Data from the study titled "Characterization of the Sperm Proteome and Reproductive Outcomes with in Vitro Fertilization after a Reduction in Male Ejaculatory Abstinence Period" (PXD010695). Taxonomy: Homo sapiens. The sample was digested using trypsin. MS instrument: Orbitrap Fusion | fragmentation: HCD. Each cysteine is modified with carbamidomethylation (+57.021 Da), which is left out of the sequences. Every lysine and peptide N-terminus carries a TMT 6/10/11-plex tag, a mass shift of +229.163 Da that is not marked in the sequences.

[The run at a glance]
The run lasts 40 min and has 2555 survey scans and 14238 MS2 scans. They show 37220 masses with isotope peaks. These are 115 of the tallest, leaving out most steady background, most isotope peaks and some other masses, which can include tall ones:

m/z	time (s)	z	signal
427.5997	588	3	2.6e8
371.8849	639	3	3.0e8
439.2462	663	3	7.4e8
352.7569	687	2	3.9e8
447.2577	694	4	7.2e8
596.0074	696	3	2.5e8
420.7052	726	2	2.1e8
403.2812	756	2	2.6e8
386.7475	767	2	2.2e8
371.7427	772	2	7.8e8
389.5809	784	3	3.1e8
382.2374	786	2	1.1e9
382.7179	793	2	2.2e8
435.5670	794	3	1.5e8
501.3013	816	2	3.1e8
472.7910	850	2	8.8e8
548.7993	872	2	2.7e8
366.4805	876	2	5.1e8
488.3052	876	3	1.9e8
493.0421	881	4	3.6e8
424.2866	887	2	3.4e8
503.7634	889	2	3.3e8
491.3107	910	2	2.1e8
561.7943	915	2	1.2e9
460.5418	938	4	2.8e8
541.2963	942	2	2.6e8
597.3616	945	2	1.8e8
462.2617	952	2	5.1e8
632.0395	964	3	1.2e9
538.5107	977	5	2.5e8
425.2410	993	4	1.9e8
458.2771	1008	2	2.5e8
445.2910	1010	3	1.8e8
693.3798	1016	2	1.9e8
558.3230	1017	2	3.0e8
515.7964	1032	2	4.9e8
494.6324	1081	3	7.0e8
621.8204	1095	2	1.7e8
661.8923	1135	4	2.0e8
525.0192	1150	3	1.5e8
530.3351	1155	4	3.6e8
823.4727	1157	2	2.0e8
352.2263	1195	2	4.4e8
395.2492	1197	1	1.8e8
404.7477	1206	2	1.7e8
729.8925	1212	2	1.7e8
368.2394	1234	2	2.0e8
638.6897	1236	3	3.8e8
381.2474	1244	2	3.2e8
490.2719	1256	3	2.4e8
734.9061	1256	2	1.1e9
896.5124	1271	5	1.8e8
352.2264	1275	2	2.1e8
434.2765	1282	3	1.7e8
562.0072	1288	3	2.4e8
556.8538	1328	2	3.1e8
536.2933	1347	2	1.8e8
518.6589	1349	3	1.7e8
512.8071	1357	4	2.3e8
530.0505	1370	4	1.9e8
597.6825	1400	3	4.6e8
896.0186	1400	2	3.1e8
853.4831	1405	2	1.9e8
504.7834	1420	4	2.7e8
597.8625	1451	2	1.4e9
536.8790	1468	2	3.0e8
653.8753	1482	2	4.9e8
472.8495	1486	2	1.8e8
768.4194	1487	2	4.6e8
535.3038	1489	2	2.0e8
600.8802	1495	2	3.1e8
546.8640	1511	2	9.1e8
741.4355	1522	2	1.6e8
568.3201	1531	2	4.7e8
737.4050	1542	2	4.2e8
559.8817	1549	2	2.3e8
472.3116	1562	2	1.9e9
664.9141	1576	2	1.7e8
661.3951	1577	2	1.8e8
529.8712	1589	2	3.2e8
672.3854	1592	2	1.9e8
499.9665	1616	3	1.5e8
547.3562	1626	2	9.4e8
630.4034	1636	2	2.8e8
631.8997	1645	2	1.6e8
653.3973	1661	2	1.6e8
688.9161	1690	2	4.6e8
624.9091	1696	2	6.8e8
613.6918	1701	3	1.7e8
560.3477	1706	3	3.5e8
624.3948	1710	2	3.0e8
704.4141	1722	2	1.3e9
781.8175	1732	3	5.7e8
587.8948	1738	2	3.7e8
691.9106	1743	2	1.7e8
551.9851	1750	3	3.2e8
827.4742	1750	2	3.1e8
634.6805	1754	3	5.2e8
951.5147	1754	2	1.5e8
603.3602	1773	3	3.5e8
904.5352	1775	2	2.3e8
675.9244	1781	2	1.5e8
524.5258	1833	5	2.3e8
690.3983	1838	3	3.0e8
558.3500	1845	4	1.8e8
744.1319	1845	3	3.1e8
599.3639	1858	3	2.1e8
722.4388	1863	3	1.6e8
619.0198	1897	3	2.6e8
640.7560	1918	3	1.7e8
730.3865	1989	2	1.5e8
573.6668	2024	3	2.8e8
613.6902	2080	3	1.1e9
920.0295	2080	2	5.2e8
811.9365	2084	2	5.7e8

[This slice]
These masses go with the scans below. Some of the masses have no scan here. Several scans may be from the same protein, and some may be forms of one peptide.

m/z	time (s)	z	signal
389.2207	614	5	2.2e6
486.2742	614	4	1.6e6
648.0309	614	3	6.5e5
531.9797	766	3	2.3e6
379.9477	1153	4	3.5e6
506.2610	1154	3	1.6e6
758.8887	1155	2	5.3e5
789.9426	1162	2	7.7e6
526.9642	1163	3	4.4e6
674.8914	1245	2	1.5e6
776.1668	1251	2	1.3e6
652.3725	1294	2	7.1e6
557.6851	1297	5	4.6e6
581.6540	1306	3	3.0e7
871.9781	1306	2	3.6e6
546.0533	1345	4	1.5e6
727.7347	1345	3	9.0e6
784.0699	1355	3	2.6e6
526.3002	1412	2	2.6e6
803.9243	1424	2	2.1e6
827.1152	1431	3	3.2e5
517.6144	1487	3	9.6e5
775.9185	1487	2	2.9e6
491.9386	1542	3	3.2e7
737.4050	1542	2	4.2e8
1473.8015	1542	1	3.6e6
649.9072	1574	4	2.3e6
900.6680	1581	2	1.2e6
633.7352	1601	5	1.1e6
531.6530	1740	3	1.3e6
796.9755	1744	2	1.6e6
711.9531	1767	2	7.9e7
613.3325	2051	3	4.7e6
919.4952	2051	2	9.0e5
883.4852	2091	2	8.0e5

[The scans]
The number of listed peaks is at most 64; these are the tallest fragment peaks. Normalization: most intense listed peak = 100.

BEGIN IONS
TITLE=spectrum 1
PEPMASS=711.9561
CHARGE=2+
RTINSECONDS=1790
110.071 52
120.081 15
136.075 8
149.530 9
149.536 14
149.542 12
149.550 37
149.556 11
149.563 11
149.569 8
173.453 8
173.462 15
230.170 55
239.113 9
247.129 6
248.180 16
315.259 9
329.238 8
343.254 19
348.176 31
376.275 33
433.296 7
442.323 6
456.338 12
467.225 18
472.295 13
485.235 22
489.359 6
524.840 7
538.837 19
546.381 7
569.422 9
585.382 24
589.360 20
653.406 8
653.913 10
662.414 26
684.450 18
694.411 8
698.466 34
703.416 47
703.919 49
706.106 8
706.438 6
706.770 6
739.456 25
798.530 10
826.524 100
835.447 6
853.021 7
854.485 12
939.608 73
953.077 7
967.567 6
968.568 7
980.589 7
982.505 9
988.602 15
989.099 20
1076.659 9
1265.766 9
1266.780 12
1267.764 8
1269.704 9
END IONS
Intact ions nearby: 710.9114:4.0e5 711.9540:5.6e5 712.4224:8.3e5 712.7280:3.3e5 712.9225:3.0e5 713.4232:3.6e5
What it could be:
1. ILIDSIYK, 60%
2. LIIN[+0.9840]SLYK, 10%
Annotated peaks (top candidate): 136.075 -> imm Y, 230.170 -> tag ion, 315.259 -> a1, 343.254 -> b1, 376.275 -> y1, 456.338 -> b2, 569.422 -> b3, 684.450 -> b4, 739.456 -> y4, 854.485 -> y5, 967.567 -> y6, 968.568 -> y6 isotope

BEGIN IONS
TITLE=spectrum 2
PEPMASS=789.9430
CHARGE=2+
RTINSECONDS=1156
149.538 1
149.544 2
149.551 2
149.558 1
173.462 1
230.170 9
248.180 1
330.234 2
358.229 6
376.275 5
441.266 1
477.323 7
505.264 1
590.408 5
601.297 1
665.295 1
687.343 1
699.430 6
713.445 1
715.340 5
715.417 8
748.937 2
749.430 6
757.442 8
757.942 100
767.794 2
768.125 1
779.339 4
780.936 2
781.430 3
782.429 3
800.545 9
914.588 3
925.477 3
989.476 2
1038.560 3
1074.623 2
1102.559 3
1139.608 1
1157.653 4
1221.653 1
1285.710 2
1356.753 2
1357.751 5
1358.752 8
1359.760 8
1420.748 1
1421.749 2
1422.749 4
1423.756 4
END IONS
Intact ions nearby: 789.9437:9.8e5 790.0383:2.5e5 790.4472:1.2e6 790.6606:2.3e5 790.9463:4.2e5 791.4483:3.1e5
What it could be:
1. QM[+15.9949]CNPIITK, 99%
Annotated peaks: 230.170 -> tag ion, 330.234 -> a1, 358.229 -> b1, 376.275 -> y1, 441.266 -> b2-CH4SO, 477.323 -> y2, 505.264 -> b2, 590.408 -> y3, 601.297 -> b3-CH4SO, 665.295 -> b3, 715.340 -> b4-CH4SO, 757.942 -> parent-CH4SO 2+, 779.339 -> b4, 780.936 -> parent-H2O 2+, 781.430 -> parent-NH3 2+, 800.545 -> y5, 914.588 -> y6, 925.477 -> b6-CH4SO, 989.476 -> b6, 1038.560 -> b7-CH4SO, 1074.623 -> y7, 1102.559 -> b7, 1139.608 -> b8-CH4SO, 1157.653 -> y8-CH4SO, 1221.653 -> y8

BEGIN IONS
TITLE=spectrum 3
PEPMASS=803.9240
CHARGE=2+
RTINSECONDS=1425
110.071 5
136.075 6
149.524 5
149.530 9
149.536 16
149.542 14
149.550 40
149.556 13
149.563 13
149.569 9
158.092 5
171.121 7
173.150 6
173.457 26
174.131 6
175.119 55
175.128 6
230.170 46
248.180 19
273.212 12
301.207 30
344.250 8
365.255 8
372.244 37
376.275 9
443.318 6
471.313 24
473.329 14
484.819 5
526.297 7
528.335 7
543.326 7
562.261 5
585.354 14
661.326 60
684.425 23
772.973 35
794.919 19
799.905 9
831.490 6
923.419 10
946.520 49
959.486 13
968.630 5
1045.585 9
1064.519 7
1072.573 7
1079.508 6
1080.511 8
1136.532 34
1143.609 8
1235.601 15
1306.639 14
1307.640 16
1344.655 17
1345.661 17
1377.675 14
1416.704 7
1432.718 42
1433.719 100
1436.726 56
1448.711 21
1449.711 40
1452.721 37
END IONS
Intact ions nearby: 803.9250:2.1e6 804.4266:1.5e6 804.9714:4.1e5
What it could be:
1. AAVGGVFDVSNADR, 99%
Annotated peaks: 158.092 -> y1-NH3, 175.119 -> y1, 230.170 -> tag ion, 273.212 -> a1, 301.207 -> b1, 344.250 -> a2, 372.244 -> b2, 443.318 -> a3, 471.313 -> b3, 528.335 -> b4, 562.261 -> y5, 585.354 -> b5, 661.326 -> y6, 684.425 -> b6, 794.919 -> parent-H2O 2+, 831.490 -> b7, 923.419 -> y8, 946.520 -> b8, 1045.585 -> b9, 1079.508 -> y10, 1136.532 -> y11, 1235.601 -> y12, 1306.639 -> y13, 1307.640 -> y13 isotope, 1432.718 -> b13

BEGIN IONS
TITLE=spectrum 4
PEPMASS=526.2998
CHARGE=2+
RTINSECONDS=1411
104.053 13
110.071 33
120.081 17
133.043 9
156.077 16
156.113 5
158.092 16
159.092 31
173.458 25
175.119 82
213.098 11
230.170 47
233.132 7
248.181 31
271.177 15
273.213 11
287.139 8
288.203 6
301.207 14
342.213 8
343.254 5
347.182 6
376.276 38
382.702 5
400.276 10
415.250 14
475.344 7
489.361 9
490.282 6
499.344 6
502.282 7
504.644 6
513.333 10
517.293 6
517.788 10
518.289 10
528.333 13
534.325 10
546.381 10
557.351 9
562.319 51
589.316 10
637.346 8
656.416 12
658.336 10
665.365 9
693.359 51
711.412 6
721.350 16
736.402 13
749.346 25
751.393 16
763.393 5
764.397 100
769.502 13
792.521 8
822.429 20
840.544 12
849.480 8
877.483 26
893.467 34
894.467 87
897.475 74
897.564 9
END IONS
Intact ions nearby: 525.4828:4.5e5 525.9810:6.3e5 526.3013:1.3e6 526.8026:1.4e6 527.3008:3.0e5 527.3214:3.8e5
What it could be:
1. ANFMAIR, 99%
Annotated peaks: 104.053 -> imm M, 120.081 -> imm F, 158.092 -> y1-NH3, 175.119 -> y1, 230.170 -> tag ion, 271.177 -> y2-NH3, 273.213 -> a1, 288.203 -> y2, 301.207 -> b1, 342.213 -> y3-NH3, 415.250 -> b2, 490.282 -> y4, 517.293 -> parent-H2O 2+, 517.788 -> parent-NH3 2+, 518.289 -> parent-NH3 2+ isotope, 534.325 -> a3, 562.319 -> b3, 637.346 -> y5, 665.365 -> a4, 693.359 -> b4, 736.402 -> a5, 751.393 -> y6, 764.397 -> b5, 849.480 -> a6, 877.483 -> b6

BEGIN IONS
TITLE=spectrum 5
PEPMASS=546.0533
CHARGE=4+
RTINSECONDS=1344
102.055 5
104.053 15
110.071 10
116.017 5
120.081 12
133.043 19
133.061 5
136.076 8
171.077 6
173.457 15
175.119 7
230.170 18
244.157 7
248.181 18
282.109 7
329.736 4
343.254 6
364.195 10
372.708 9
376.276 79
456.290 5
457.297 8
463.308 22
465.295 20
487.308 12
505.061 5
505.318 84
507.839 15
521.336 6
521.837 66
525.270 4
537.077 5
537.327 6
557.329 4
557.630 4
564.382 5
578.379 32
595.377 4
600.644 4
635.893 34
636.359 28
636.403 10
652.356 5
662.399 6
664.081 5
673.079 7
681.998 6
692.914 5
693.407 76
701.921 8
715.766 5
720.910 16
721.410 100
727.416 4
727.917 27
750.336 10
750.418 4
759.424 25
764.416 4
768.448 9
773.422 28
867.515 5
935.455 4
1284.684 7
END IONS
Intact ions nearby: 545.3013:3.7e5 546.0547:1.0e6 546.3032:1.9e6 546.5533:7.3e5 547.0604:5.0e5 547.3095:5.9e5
What it could be:
1. KAPSSLIDDCMEK, 99%
Annotated peaks: 102.055 -> imm E, 104.053 -> imm M, 133.043 -> imm C(cam), 230.170 -> tag ion, 244.157 -> y2-H2O 2+, 329.736 -> b2 2+, 376.276 -> y1, 456.290 -> b5-H2O 2+, 465.295 -> b5 2+, 487.308 -> y2-H2O, 505.318 -> y2, 521.837 -> b6 2+, 578.379 -> b7 2+, 635.893 -> b8 2+, 636.359 -> y3, 693.407 -> b9 2+, 764.416 -> b10-H2O 2+, 773.422 -> b10 2+

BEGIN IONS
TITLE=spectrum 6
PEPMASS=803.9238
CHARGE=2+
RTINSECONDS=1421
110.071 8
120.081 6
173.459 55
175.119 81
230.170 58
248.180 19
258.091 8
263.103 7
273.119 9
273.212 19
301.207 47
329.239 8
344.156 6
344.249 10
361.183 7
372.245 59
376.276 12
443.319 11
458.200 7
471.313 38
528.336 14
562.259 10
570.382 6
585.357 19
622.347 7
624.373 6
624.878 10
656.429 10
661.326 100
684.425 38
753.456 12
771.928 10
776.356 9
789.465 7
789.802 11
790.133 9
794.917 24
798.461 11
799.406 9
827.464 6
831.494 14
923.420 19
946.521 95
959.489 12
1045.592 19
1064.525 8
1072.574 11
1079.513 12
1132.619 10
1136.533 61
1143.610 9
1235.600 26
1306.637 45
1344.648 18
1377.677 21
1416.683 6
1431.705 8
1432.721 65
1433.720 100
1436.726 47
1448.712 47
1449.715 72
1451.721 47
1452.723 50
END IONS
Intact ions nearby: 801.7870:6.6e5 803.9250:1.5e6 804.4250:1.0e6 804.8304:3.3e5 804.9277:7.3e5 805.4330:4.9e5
The same precursor as scan 3 and at about the same time. Recurring here: that scan's y1, y5, y6, y8, y10, y11, y12 and y13.
What it could be:
1. AAVGGVFDVSNADR, 99%
Annotated peaks: 120.081 -> imm F, 175.119 -> y1, 230.170 -> tag ion, 263.103 -> FD internal, 273.119 -> y2-NH3, 273.212 -> a1, 301.207 -> b1, 344.156 -> y3-NH3, 344.249 -> a2, 361.183 -> y3, 372.245 -> b2, 443.319 -> a3, 458.200 -> y4-NH3, 471.313 -> b3, 528.336 -> b4, 562.259 -> y5, 585.357 -> b5, 656.429 -> a6, 661.326 -> y6, 684.425 -> b6, 776.356 -> y7, 794.917 -> parent-H2O 2+, 831.494 -> b7, 923.420 -> y8, 946.521 -> b8, 1045.592 -> b9, 1079.513 -> y10, 1132.619 -> b10, 1136.533 -> y11, 1235.600 -> y12, 1306.637 -> y13, 1432.721 -> b13, 1433.720 -> b13 isotope

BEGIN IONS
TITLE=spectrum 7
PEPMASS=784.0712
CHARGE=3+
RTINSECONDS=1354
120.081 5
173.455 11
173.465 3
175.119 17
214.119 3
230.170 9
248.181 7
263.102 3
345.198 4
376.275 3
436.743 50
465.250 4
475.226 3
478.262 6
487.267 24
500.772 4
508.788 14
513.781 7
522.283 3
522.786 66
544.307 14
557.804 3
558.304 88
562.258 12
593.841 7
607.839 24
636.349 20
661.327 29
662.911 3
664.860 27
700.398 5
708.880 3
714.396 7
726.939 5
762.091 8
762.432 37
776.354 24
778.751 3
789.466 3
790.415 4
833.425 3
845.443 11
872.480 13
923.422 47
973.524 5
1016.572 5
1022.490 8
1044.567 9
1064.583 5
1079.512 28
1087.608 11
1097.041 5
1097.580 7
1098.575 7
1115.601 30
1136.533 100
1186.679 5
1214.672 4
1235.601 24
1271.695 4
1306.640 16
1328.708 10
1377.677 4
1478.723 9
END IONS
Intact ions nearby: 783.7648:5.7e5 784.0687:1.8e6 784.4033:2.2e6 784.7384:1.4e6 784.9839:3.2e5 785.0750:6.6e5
Relative to scan 3, this peptide measures about 743.36 Da heavier. Recurring here: that scan's y1, y5, y6, y8, y10, y11, y12 and y13. Moved by the same mass: scan 3's b1 to 1044.567 (b9 here), b2 to 1115.601 (b10 here), b3 to 1214.672 (b11 here), b4 to 1271.695 (b12 here), b5 to 1328.708 (b13 here).
What it could be:
1. RGTGGVDTAAVGGVFDVSNADR, 99%
Annotated peaks: 120.081 -> imm F, 175.119 -> y1, 214.119 -> GGV internal, 230.170 -> tag ion, 263.102 -> FD internal, 436.743 -> b7 2+, 475.226 -> y4, 478.262 -> b8-H2O 2+, 487.267 -> b8 2+, 513.781 -> b9-H2O 2+, 522.786 -> b9 2+, 558.304 -> b10 2+, 562.258 -> y5, 607.839 -> b11 2+, 636.349 -> b12 2+, 661.327 -> y6, 664.860 -> b13 2+, 714.396 -> b14 2+, 776.354 -> y7, 845.443 -> b16 2+, 872.480 -> b7, 923.422 -> y8, 973.524 -> b8, 1016.572 -> a9, 1022.490 -> y9, 1044.567 -> b9, 1079.512 -> y10, 1087.608 -> a10, 1098.575 -> b10-NH3, 1115.601 -> b10, 1136.533 -> y11, 1186.679 -> a11, 1214.672 -> b11, 1235.601 -> y12, 1271.695 -> b12, 1306.640 -> y13, 1328.708 -> b13, 1377.677 -> y14, 1478.723 -> y15

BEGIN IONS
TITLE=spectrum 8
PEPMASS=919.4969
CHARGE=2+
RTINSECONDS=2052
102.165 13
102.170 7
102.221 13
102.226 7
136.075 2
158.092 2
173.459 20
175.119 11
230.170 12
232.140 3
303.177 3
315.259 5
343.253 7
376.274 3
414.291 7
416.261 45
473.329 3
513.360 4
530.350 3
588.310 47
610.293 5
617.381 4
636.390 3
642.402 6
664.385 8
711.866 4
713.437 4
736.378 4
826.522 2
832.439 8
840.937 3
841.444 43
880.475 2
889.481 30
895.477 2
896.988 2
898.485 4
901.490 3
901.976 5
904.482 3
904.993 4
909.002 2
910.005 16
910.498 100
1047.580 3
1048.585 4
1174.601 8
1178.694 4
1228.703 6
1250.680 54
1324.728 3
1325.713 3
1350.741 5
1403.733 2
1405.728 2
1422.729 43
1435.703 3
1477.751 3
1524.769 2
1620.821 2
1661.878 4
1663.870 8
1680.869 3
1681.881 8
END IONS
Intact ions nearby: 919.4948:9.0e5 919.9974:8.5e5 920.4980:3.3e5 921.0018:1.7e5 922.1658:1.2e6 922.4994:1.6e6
What it could be:
1. LAVEALSSLDGDLAGR + a sodium ion in place of a proton (+21.982 Da) (site open), 90%
Annotated peaks: 158.092 -> y1-NH3, 175.119 -> y1, 230.170 -> tag ion, 232.140 -> y2, 303.177 -> y3, 315.259 -> a1, 343.253 -> b1, 414.291 -> b2, 416.261 -> y4, 513.360 -> b3, 588.310 -> y6, 636.390 -> a4, 664.385 -> b4, 1174.601 -> y12, 1250.680 -> b10, 1422.729 -> b12, 1663.870 -> b15

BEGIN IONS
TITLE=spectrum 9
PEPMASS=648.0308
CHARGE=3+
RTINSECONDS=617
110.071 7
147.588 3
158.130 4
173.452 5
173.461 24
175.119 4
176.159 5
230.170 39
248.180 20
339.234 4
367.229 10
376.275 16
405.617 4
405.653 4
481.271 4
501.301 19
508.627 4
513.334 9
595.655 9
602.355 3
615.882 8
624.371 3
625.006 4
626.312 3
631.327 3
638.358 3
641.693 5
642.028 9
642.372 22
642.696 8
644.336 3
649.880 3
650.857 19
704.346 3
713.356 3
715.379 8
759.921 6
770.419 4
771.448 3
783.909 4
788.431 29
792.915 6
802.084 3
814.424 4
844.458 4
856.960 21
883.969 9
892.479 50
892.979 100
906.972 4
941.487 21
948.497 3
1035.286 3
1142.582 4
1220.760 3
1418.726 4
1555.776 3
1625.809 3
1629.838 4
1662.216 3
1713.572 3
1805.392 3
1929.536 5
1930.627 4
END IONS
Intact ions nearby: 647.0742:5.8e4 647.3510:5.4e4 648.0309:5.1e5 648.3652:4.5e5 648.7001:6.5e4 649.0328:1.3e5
What it could be:
1. HGGYKPSDEHK, 99%
Annotated peaks: 110.071 -> imm H, 230.170 -> tag ion, 339.234 -> a1, 367.229 -> b1, 376.275 -> y1, 481.271 -> b3, 501.301 -> b5 2+, 513.334 -> y2, 624.371 -> y3-H2O, 642.028 -> parent-H2O 3+, 642.372 -> y3, 644.336 -> b4, 649.880 -> y7 2+, 650.857 -> b8 2+, 715.379 -> b9 2+, 759.921 -> y9 2+, 783.909 -> b10 2+, 788.431 -> y10 2+, 941.487 -> y6

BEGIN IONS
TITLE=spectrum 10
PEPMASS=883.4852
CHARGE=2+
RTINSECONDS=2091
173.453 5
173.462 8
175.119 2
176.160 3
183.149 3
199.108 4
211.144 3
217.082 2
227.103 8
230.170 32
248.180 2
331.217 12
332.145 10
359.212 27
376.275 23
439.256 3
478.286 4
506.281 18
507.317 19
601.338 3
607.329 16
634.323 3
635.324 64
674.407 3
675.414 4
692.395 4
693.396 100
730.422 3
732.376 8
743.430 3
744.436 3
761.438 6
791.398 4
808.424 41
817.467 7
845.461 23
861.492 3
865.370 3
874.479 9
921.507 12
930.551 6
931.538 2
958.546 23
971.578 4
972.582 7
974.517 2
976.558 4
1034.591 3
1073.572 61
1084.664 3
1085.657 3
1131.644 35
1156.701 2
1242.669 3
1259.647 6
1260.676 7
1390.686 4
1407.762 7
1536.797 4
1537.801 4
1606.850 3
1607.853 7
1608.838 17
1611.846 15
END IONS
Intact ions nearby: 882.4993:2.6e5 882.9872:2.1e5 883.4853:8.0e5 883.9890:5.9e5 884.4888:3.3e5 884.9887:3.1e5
What it could be:
1. EFEPLLN[+0.9840]WMK, 99%
Annotated peaks: 183.149 -> PL-CO internal, 199.108 -> EP-CO internal, 211.144 -> PL internal, 227.103 -> EP internal, 230.170 -> tag ion, 331.217 -> a1, 359.212 -> b1, 376.275 -> y1, 439.256 -> PLLN[+0.9840] internal, 478.286 -> a2, 506.281 -> b2, 507.317 -> y2, 607.329 -> a3, 635.324 -> b3, 693.396 -> y3, 732.376 -> b4, 791.398 -> y4-NH3, 808.424 -> y4, 817.467 -> a5, 845.461 -> b5, 874.479 -> parent-H2O 2+, 921.507 -> y5, 930.551 -> a6, 958.546 -> b6, 1034.591 -> y6, 1073.572 -> b7, 1131.644 -> y7, 1242.669 -> y8-H2O, 1259.647 -> b8, 1260.676 -> y8, 1390.686 -> b9, 1407.762 -> y9

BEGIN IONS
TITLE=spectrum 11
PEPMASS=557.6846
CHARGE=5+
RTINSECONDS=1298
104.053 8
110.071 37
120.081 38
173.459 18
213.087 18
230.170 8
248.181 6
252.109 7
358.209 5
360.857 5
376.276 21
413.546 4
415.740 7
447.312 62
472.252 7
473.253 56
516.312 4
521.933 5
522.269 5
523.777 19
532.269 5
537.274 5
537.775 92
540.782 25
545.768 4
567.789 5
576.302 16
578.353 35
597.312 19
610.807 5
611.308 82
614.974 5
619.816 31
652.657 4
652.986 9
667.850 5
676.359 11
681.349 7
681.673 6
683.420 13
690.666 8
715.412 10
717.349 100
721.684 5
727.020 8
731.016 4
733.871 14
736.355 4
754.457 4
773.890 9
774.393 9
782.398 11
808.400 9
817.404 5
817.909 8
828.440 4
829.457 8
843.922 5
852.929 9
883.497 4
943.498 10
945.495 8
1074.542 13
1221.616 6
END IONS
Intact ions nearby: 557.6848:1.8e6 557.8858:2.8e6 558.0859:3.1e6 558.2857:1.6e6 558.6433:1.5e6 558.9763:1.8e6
What it could be:
1. RFPAEDEFPDLSAHNNHMAK, 99%
Annotated peaks: 104.053 -> imm M, 110.071 -> imm H, 120.081 -> imm F, 213.087 -> PD internal, 230.170 -> tag ion, 252.109 -> HN internal, 358.209 -> y4 2+, 360.857 -> y7 3+, 376.276 -> y1, 413.546 -> y9 3+, 415.740 -> b5 2+, 447.312 -> y2, 472.252 -> y6 2+, 473.253 -> b6 2+, 516.312 -> b2-NH3, 521.933 -> y12 3+, 522.269 -> y12 3+ isotope, 532.269 -> y7-NH3 2+, 537.775 -> b7 2+, 540.782 -> y7 2+, 567.789 -> y8-NH3 2+, 576.302 -> y8 2+, 578.353 -> y3, 610.807 -> y9-H2O 2+, 611.308 -> b8 2+, 619.816 -> y9 2+, 652.657 -> b15 3+, 652.986 -> b15 3+ isotope, 667.850 -> y10-NH3 2+, 676.359 -> y10 2+, 683.420 -> b4-H2O, 690.666 -> b16 3+, 715.412 -> y4, 717.349 -> b10 2+, 733.871 -> y11 2+, 736.355 -> b17 3+, 773.890 -> b11 2+, 774.393 -> b11 2+ isotope, 782.398 -> y12 2+, 808.400 -> b12-H2O 2+, 817.404 -> b12 2+, 817.909 -> b12 2+ isotope, 829.457 -> y5, 843.922 -> b13-H2O 2+, 852.929 -> b13 2+, 943.498 -> y6, 945.495 -> b6, 1074.542 -> b7, 1221.616 -> b8

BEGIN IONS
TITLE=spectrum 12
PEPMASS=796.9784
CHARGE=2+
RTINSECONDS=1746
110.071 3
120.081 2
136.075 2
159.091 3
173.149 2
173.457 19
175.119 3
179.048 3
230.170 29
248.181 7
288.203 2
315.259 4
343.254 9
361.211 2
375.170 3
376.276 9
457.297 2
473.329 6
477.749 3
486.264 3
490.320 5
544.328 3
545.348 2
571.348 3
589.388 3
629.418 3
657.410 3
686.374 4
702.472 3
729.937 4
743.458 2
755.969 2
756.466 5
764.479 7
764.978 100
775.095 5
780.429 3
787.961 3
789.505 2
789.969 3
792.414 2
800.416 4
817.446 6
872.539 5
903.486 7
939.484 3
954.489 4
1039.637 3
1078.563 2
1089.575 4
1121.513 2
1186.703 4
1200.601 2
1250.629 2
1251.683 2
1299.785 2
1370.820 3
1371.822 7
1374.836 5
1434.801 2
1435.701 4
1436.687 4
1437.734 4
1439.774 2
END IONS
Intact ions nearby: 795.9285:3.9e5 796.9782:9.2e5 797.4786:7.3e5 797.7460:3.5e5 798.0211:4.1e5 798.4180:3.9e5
What it could be:
1. LNSLM[+15.9949]SLVNK, 90%
Annotated peaks: 230.170 -> tag ion, 315.259 -> a1, 343.254 -> b1, 376.276 -> y1, 457.297 -> b2, 490.320 -> y2, 544.328 -> b3, 589.388 -> y3, 629.418 -> a4, 657.410 -> b4, 702.472 -> y4, 764.978 -> parent-CH4SO 2+, 789.505 -> y5, 872.539 -> y6-CH4SO, 1039.637 -> b8-CH4SO, 1186.703 -> y9-CH4SO

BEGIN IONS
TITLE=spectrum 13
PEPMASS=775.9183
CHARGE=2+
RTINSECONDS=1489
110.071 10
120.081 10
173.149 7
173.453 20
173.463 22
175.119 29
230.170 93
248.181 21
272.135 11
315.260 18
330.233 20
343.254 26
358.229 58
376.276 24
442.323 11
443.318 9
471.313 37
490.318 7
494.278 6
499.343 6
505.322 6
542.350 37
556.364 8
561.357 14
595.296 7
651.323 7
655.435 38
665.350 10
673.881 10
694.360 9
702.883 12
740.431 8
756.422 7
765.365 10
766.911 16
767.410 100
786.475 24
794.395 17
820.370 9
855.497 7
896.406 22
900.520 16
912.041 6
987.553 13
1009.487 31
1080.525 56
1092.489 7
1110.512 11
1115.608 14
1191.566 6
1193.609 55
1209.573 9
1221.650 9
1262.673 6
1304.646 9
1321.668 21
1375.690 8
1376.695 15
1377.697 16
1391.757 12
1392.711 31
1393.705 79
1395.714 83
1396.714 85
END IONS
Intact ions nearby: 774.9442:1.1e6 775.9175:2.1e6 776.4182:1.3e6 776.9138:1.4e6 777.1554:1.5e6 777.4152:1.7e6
What it could be:
1. QLALMNSQFNR, 99%
Annotated peaks: 120.081 -> imm F, 175.119 -> y1, 230.170 -> tag ion, 272.135 -> y2-NH3, 330.233 -> a1, 358.229 -> b1, 443.318 -> a2, 471.313 -> b2, 542.350 -> b3, 651.323 -> y5, 655.435 -> b4, 765.365 -> y6, 766.911 -> parent-H2O 2+, 767.410 -> parent-NH3 2+, 786.475 -> b5, 896.406 -> y7, 900.520 -> b6, 987.553 -> b7, 1009.487 -> y8, 1080.525 -> y9, 1115.608 -> b8, 1193.609 -> y10, 1262.673 -> b9

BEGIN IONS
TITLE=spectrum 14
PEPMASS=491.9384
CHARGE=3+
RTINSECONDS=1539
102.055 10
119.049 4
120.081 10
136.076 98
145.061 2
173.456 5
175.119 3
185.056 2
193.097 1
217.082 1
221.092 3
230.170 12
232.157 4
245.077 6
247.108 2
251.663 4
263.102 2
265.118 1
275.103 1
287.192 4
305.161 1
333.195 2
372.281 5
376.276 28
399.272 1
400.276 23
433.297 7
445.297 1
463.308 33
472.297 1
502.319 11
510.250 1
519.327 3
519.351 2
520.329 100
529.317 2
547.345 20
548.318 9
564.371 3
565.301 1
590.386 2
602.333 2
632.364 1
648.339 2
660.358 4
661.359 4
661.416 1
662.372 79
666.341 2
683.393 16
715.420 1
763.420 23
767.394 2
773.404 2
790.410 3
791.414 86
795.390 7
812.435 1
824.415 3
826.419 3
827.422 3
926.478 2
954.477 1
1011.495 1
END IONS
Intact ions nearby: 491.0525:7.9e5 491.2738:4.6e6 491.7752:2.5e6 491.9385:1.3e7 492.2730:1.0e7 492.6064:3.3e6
What it could be:
1. GLFDEYGSK, 99%
Annotated peaks: 102.055 -> imm E, 120.081 -> imm F, 136.076 -> imm Y, 145.061 -> GS internal, 193.097 -> YG-CO internal, 217.082 -> DE-CO internal, 221.092 -> YG internal, 230.170 -> tag ion, 232.157 -> y2 2+, 245.077 -> DE internal, 251.663 -> y3-H2O 2+, 263.102 -> FD internal, 287.192 -> b1, 333.195 -> y4-H2O 2+, 372.281 -> a2, 376.276 -> y1, 400.276 -> b2, 445.297 -> y2-H2O, 463.308 -> y2, 502.319 -> y3-H2O, 519.351 -> a3, 520.329 -> y3, 547.345 -> b3, 662.372 -> b4, 683.393 -> y4, 763.420 -> a5, 773.404 -> b5-H2O, 791.414 -> b5, 812.435 -> y5, 926.478 -> a6, 954.477 -> b6, 1011.495 -> b7

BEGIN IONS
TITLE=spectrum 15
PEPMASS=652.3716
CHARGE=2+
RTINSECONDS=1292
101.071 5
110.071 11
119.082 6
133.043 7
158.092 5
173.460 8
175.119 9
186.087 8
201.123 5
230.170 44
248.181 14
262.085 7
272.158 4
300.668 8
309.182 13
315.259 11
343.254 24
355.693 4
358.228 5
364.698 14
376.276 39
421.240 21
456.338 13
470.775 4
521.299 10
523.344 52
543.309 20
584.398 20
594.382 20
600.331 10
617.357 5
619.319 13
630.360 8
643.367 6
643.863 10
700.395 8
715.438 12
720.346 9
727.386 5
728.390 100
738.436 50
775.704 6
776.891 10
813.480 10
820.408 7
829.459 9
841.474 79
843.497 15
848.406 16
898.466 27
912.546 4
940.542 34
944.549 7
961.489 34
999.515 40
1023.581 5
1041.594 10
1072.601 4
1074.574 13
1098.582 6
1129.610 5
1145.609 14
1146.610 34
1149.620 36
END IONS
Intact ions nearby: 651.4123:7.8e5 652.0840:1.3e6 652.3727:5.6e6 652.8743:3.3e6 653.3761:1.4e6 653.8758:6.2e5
What it could be:
1. LLQMQTQGR, 99%
Annotated peaks: 101.071 -> imm Q, 158.092 -> y1-NH3, 175.119 -> y1, 230.170 -> tag ion, 315.259 -> a1, 343.254 -> b1, 456.338 -> b2, 584.398 -> b3, 643.367 -> parent-H2O 2+, 643.863 -> parent-NH3 2+, 715.438 -> b4, 720.346 -> y6, 843.497 -> b5, 848.406 -> y7, 944.549 -> b6, 961.489 -> y8, 1072.601 -> b7

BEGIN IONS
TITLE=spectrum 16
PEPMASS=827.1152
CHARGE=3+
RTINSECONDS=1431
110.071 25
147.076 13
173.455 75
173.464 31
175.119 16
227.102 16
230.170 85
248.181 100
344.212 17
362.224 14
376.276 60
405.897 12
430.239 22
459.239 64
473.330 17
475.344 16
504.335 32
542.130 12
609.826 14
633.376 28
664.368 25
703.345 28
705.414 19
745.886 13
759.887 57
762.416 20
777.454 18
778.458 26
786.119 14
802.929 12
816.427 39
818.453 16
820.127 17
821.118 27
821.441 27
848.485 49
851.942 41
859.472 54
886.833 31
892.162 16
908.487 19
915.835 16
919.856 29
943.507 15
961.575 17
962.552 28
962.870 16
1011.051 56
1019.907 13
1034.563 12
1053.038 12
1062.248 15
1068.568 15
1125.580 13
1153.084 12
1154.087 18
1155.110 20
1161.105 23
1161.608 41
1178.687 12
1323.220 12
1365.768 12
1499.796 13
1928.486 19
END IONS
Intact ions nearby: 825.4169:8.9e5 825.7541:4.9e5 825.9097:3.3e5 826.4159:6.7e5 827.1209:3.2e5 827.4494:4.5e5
What it could be:
1. NN[+0.9840]CGKNEELIALCQK, 98%
Annotated peaks: 230.170 -> tag ion, 344.212 -> b1, 376.276 -> y1, 459.239 -> b2, 504.335 -> y2, 664.368 -> y3, 703.345 -> b8 2+, 759.887 -> b9 2+, 777.454 -> y4, 816.427 -> b10 2+, 821.118 -> parent-H2O 3+, 821.441 -> parent-NH3 3+, 848.485 -> y5, 851.942 -> b11 2+, 908.487 -> b12 2+, 961.575 -> y6, 1011.051 -> y13 2+, 1068.568 -> y14 2+

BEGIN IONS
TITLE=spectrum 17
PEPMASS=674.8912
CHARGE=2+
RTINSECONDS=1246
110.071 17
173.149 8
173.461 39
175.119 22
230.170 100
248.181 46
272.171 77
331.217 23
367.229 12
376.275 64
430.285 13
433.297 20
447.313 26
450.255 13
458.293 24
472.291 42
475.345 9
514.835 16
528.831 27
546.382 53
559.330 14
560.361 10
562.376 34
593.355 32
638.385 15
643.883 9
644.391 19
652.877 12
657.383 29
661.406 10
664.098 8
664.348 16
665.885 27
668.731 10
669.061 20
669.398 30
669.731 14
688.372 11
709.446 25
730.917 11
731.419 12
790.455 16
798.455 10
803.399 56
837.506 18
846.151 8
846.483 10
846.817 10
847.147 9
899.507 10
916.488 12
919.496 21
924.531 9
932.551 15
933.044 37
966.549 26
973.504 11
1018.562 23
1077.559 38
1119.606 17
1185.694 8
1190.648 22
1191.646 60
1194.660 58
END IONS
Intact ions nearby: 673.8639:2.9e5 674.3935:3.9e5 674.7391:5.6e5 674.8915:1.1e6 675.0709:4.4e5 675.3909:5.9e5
What it could be:
1. TVEEDLGK, 99%
Annotated peaks: 230.170 -> tag ion, 331.217 -> b1, 376.275 -> y1, 430.285 -> b2, 433.297 -> y2, 546.382 -> y3, 559.330 -> b3, 661.406 -> y4, 665.885 -> parent-H2O 2+, 688.372 -> b4, 790.455 -> y5, 803.399 -> b5, 916.488 -> b6, 919.496 -> y6, 973.504 -> b7, 1018.562 -> y7

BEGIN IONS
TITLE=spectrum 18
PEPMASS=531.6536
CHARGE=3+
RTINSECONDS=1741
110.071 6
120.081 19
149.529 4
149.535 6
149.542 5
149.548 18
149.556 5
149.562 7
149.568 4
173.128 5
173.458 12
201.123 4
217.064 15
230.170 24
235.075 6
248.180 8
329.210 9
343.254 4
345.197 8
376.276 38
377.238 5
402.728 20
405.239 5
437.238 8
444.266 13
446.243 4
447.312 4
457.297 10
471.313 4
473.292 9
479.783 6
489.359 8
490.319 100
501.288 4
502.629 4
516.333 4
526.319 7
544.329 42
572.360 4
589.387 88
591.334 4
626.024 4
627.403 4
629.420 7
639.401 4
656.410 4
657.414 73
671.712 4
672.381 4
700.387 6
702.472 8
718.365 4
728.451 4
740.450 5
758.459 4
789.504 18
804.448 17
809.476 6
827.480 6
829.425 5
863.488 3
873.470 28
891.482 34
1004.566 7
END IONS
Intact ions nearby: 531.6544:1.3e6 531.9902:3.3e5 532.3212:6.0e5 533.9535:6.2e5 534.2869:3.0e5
Same neutral mass as scan 12, in a different charge state and at about the same time. Recurring here: scan 12's b2, b3, b4, y1, y2, y3, y4 and y5.
What it could be:
1. LNSLM[+15.9949]SLVNK, 99%
Annotated peaks: 173.128 -> SL-CO internal, 201.123 -> SL internal, 217.064 -> M[+15.9949]S-H2O internal, 230.170 -> tag ion, 235.075 -> M[+15.9949]S internal, 343.254 -> b1, 376.276 -> y1, 457.297 -> b2, 473.292 -> y2-NH3, 490.319 -> y2, 516.333 -> a3, 526.319 -> b3-H2O, 544.329 -> b3, 572.360 -> y3-NH3, 589.387 -> y3, 629.420 -> a4, 639.401 -> b4-H2O, 657.414 -> b4, 702.472 -> y4, 740.450 -> b5-CH4SO, 789.504 -> y5, 804.448 -> b5, 827.480 -> b6-CH4SO, 863.488 -> a6, 873.470 -> b6-H2O, 891.482 -> b6, 1004.566 -> b7

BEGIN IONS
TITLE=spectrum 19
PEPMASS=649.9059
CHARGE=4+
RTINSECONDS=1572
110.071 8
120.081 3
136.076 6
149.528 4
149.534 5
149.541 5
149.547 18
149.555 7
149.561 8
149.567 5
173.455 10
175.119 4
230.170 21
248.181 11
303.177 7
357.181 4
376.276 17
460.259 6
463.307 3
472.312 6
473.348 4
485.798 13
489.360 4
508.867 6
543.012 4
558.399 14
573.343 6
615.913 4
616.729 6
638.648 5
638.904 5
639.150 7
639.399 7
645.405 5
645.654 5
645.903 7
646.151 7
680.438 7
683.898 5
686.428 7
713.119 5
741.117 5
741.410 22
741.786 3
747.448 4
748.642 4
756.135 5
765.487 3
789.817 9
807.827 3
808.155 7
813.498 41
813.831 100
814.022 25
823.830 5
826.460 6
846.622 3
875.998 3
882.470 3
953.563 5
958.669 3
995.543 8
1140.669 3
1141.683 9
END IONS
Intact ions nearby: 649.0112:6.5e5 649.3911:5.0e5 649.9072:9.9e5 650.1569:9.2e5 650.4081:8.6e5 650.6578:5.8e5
What it could be:
1. TELLQRPGIEDVAVLKK, 99%
Annotated peaks: 230.170 -> tag ion, 376.276 -> y1, 460.259 -> b2, 473.348 -> y4 2+, 485.798 -> b6 2+, 508.867 -> y5 2+, 543.012 -> y11 3+, 558.399 -> y6 2+, 573.343 -> b3, 615.913 -> y7 2+, 645.405 -> parent-H2O 4+, 645.654 -> parent-NH3 4+, 645.903 -> parent-NH3 4+ isotope, 646.151 -> parent-NH3 4+ 2nd isotope, 680.438 -> y8 2+, 683.898 -> b10 2+, 686.428 -> b4, 713.119 -> y15 3+, 741.117 -> b16 3+, 741.410 -> b11 2+, 756.135 -> y16 3+, 765.487 -> y10 2+, 814.022 -> y11 2+, 826.460 -> b13 2+, 846.622 -> y3, 875.998 -> b14 2+, 953.563 -> b6-NH3

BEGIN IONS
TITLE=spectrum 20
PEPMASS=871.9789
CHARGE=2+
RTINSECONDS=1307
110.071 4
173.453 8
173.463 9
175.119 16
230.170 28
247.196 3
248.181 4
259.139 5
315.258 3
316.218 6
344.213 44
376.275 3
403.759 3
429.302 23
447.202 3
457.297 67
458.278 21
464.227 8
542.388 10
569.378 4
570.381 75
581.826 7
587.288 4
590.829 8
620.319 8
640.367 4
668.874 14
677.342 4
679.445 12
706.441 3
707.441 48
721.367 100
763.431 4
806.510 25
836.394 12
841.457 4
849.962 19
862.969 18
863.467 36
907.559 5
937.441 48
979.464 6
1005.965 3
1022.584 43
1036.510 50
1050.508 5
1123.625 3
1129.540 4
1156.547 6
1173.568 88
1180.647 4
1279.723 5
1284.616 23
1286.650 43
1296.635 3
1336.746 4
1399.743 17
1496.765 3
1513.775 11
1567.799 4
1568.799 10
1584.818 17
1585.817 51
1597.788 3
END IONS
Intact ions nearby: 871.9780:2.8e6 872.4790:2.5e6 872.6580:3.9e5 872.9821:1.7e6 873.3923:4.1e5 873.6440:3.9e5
What it could be:
1. NLLHVTDTGVGMTR, 99%
Annotated peaks: 110.071 -> imm H, 175.119 -> y1, 230.170 -> tag ion, 259.139 -> y2-NH3, 316.218 -> a1, 344.213 -> b1, 429.302 -> a2, 447.202 -> y4-NH3, 457.297 -> b2, 464.227 -> y4, 542.388 -> a3, 570.381 -> b3, 581.826 -> b9-H2O 2+, 587.288 -> y11 2+, 590.829 -> b9 2+, 620.319 -> y6, 640.367 -> b10 2+, 668.874 -> b11 2+, 679.445 -> a4, 707.441 -> b4, 721.367 -> y7, 806.510 -> b5, 836.394 -> y8, 862.969 -> parent-H2O 2+, 863.467 -> parent-NH3 2+, 907.559 -> b6, 937.441 -> y9, 1022.584 -> b7, 1036.510 -> y10, 1123.625 -> b8, 1156.547 -> y11-NH3, 1173.568 -> y11, 1180.647 -> b9, 1279.723 -> b10, 1286.650 -> y12, 1336.746 -> b11, 1399.743 -> y13
Probable second peptide in the scan: IDPHAPNEMLYGR (2+), giving 458.278 -> b2, 763.431 -> b5, 979.464 -> y8, 1050.508 -> y9, 1284.616 -> y11

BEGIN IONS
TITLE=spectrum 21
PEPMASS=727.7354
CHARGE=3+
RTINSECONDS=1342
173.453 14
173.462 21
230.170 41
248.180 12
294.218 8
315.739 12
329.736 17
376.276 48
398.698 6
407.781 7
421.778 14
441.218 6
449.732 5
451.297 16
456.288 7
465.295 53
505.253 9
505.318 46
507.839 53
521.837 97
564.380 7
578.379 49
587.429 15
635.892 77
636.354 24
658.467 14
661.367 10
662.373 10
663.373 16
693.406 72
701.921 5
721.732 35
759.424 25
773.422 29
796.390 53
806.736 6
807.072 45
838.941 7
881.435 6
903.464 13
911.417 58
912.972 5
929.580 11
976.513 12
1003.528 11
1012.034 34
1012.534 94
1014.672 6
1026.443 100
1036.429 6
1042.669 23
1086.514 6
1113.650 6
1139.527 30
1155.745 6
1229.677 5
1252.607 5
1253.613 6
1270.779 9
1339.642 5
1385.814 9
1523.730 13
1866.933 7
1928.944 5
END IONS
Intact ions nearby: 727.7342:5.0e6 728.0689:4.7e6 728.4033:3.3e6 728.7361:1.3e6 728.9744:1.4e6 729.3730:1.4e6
Same neutral mass as scan 5, in a different charge state and at about the same time. Recurring here: scan 5's b6 2+, b7 2+, b8 2+, b9 2+, b10 2+, y1, y2 and y3.
What it could be:
1. KAPSSLIDDCMEK, 99%
Annotated peaks: 230.170 -> tag ion, 294.218 -> b1 2+, 329.736 -> b2 2+, 376.276 -> y1, 398.698 -> y4 2+, 421.778 -> b4 2+, 456.288 -> b5-H2O 2+, 465.295 -> b5 2+, 505.318 -> y2, 521.837 -> b6 2+, 578.379 -> b7 2+, 587.429 -> b1, 635.892 -> b8 2+, 636.354 -> y3, 658.467 -> b2, 693.406 -> b9 2+, 721.732 -> parent-H2O 3+, 773.422 -> b10 2+, 796.390 -> y4, 838.941 -> b11 2+, 903.464 -> b12 2+, 911.417 -> y5, 929.580 -> b5, 1014.672 -> a6, 1026.443 -> y6, 1042.669 -> b6, 1139.527 -> y7, 1155.745 -> b7, 1252.607 -> y8, 1253.613 -> y8 isotope, 1270.779 -> b8, 1339.642 -> y9, 1385.814 -> b9, 1523.730 -> y11

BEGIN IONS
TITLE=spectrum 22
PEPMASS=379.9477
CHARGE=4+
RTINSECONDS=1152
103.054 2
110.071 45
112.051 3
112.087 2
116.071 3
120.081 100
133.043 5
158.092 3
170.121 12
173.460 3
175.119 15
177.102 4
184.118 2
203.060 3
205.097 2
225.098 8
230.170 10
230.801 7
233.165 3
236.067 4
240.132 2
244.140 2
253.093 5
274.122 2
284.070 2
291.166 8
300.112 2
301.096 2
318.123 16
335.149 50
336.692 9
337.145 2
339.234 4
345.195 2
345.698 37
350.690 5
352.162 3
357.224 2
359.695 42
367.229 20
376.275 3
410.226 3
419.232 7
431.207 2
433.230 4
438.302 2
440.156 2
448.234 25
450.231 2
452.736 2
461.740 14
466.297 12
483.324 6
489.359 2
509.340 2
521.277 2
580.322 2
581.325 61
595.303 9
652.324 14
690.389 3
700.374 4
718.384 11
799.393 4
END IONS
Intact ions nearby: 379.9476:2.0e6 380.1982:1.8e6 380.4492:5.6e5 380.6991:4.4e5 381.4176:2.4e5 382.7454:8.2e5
What it could be:
1. HVDHFGFICR, 99%
Annotated peaks: 110.071 -> imm H, 112.087 -> imm R-NH3, 120.081 -> imm F, 133.043 -> imm C(cam), 158.092 -> y1-NH3, 175.119 -> y1, 177.102 -> FG-CO internal, 184.118 -> b1 2+, 205.097 -> FG internal, 225.098 -> DH-CO internal, 230.170 -> tag ion, 240.132 -> b4 3+, 253.093 -> DH internal, 274.122 -> IC internal, 291.166 -> b3 2+, 318.123 -> y2-NH3, 335.149 -> y2, 339.234 -> a1, 350.690 -> b4-H2O 2+, 352.162 -> VDH internal, 359.695 -> b4 2+, 367.229 -> b1, 431.207 -> y3-NH3, 433.230 -> b5 2+, 438.302 -> a2, 448.234 -> y3, 452.736 -> b6-H2O 2+, 461.740 -> b6 2+, 466.297 -> b2, 581.325 -> b3, 595.303 -> y4, 652.324 -> y5, 690.389 -> a4, 700.374 -> b4-H2O, 718.384 -> b4, 799.393 -> y6

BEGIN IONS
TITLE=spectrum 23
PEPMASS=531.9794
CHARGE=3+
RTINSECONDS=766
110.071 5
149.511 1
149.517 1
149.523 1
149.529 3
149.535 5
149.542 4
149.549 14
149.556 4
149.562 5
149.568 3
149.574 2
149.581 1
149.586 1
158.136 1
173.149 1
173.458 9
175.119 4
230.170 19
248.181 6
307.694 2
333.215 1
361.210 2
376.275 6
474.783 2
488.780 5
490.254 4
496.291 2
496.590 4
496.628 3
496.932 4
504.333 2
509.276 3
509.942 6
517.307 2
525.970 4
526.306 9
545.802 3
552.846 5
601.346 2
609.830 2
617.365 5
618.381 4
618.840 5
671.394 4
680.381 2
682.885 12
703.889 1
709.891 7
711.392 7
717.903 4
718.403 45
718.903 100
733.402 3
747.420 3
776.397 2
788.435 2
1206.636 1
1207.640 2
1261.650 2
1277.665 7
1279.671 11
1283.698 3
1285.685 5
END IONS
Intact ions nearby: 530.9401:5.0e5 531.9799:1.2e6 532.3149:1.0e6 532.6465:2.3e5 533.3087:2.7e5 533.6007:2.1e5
What it could be:
1. MEKENQK, 90%
Annotated peaks: 230.170 -> tag ion, 333.215 -> a1, 361.210 -> b1, 376.275 -> y1, 488.780 -> b4 2+, 490.254 -> b2, 504.333 -> y2, 525.970 -> parent-H2O 3+, 526.306 -> parent-NH3 3+, 545.802 -> b5 2+, 552.846 -> y5 2+, 601.346 -> y3-NH3, 609.830 -> b6 2+, 617.365 -> y6 2+, 618.381 -> y3, 747.420 -> y4

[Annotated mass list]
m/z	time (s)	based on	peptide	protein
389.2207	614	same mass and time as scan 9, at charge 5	HGGYKPSDEHK	CKB
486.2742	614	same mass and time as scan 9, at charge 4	HGGYKPSDEHK	CKB
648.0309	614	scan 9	HGGYKPSDEHK	CKB
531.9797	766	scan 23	MEKENQK	TBC1D4 (or a close relative)
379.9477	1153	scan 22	HVDHFGFICR	TBC1D4 (or a close relative)
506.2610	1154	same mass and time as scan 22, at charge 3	HVDHFGFICR	TBC1D4 (or a close relative)
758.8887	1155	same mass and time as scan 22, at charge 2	HVDHFGFICR	TBC1D4 (or a close relative)
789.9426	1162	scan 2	QM[+15.9949]CNPIITK	HSPA1L
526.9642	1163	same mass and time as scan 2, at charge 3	QM[+15.9949]CNPIITK	HSPA1L
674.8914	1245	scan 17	TVEEDLGK	HSP90B1
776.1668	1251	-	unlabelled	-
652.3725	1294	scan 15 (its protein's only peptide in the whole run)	LLQMQTQGR	IQCD (rests on one peptide)
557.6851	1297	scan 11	RFPAEDEFPDLSAHNNHMAK	CKB
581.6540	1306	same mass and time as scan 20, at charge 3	NLLHVTDTGVGMTR	HSP90B1
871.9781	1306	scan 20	NLLHVTDTGVGMTR	HSP90B1
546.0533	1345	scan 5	KAPSSLIDDCMEK	TBC1D4
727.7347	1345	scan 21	KAPSSLIDDCMEK	TBC1D4
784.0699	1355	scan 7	RGTGGVDTAAVGGVFDVSNADR	CKB
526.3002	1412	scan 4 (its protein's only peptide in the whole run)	ANFMAIR	GOSR1 (rests on one peptide)
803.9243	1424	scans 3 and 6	AAVGGVFDVSNADR	CKB
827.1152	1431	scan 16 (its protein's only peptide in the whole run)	NN[+0.9840]CGKNEELIALCQK	DEFB106A (rests on one peptide)
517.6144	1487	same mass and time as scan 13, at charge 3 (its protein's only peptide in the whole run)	QLALMNSQFNR	MMEL1 (rests on one peptide)
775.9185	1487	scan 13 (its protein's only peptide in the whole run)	QLALMNSQFNR	MMEL1 (rests on one peptide)
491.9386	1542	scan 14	GLFDEYGSK	HSP90B1 (or a close relative)
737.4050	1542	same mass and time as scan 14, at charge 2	GLFDEYGSK	HSP90B1 (or a close relative)
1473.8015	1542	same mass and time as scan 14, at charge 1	GLFDEYGSK	HSP90B1 (or a close relative)
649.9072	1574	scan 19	TELLQRPGIEDVAVLKK	EEA1
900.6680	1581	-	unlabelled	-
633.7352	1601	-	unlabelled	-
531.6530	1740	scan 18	LNSLM[+15.9949]SLVNK	PSMD12
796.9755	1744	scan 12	LNSLM[+15.9949]SLVNK	PSMD12
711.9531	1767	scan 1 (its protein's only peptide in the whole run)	ILIDSIYK (uncertain)	PLCH1, if the peptide is right (rests on one peptide)
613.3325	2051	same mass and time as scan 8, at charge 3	LAVEALSSLDGDLAGR, carrying a sodium ion in place of a proton (+21.982 Da) at an undetermined site	CKB
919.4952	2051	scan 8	LAVEALSSLDGDLAGR, carrying a sodium ion in place of a proton (+21.982 Da) at an undetermined site	CKB
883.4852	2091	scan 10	EFEPLLN[+0.9840]WMK	HSP90B1

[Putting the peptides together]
- Scans 3, 6, 7, 8, 9 and 11: 5 peptides of Creatine kinase B-type (CKB, P12277). These scans cover residues 13-32, 97-107, 157-172 and 320-341 of its 381 residues.
- Scans 5, 21, 22 and 23: 3 peptides of TBC1 domain family member 4 (TBC1D4, O60343). These scans cover residues 216-228, 394-403 and 856-862 of its 1298 residues. 2 of the peptides could also come from a close relative.
- Scans 10, 14, 17 and 20: 4 peptides of Endoplasmin (HSP90B1, P14625). These scans cover residues 30-37, 143-156, 396-404 and 614-623 of its 803 residues. 1 of the peptides could also come from a close relative.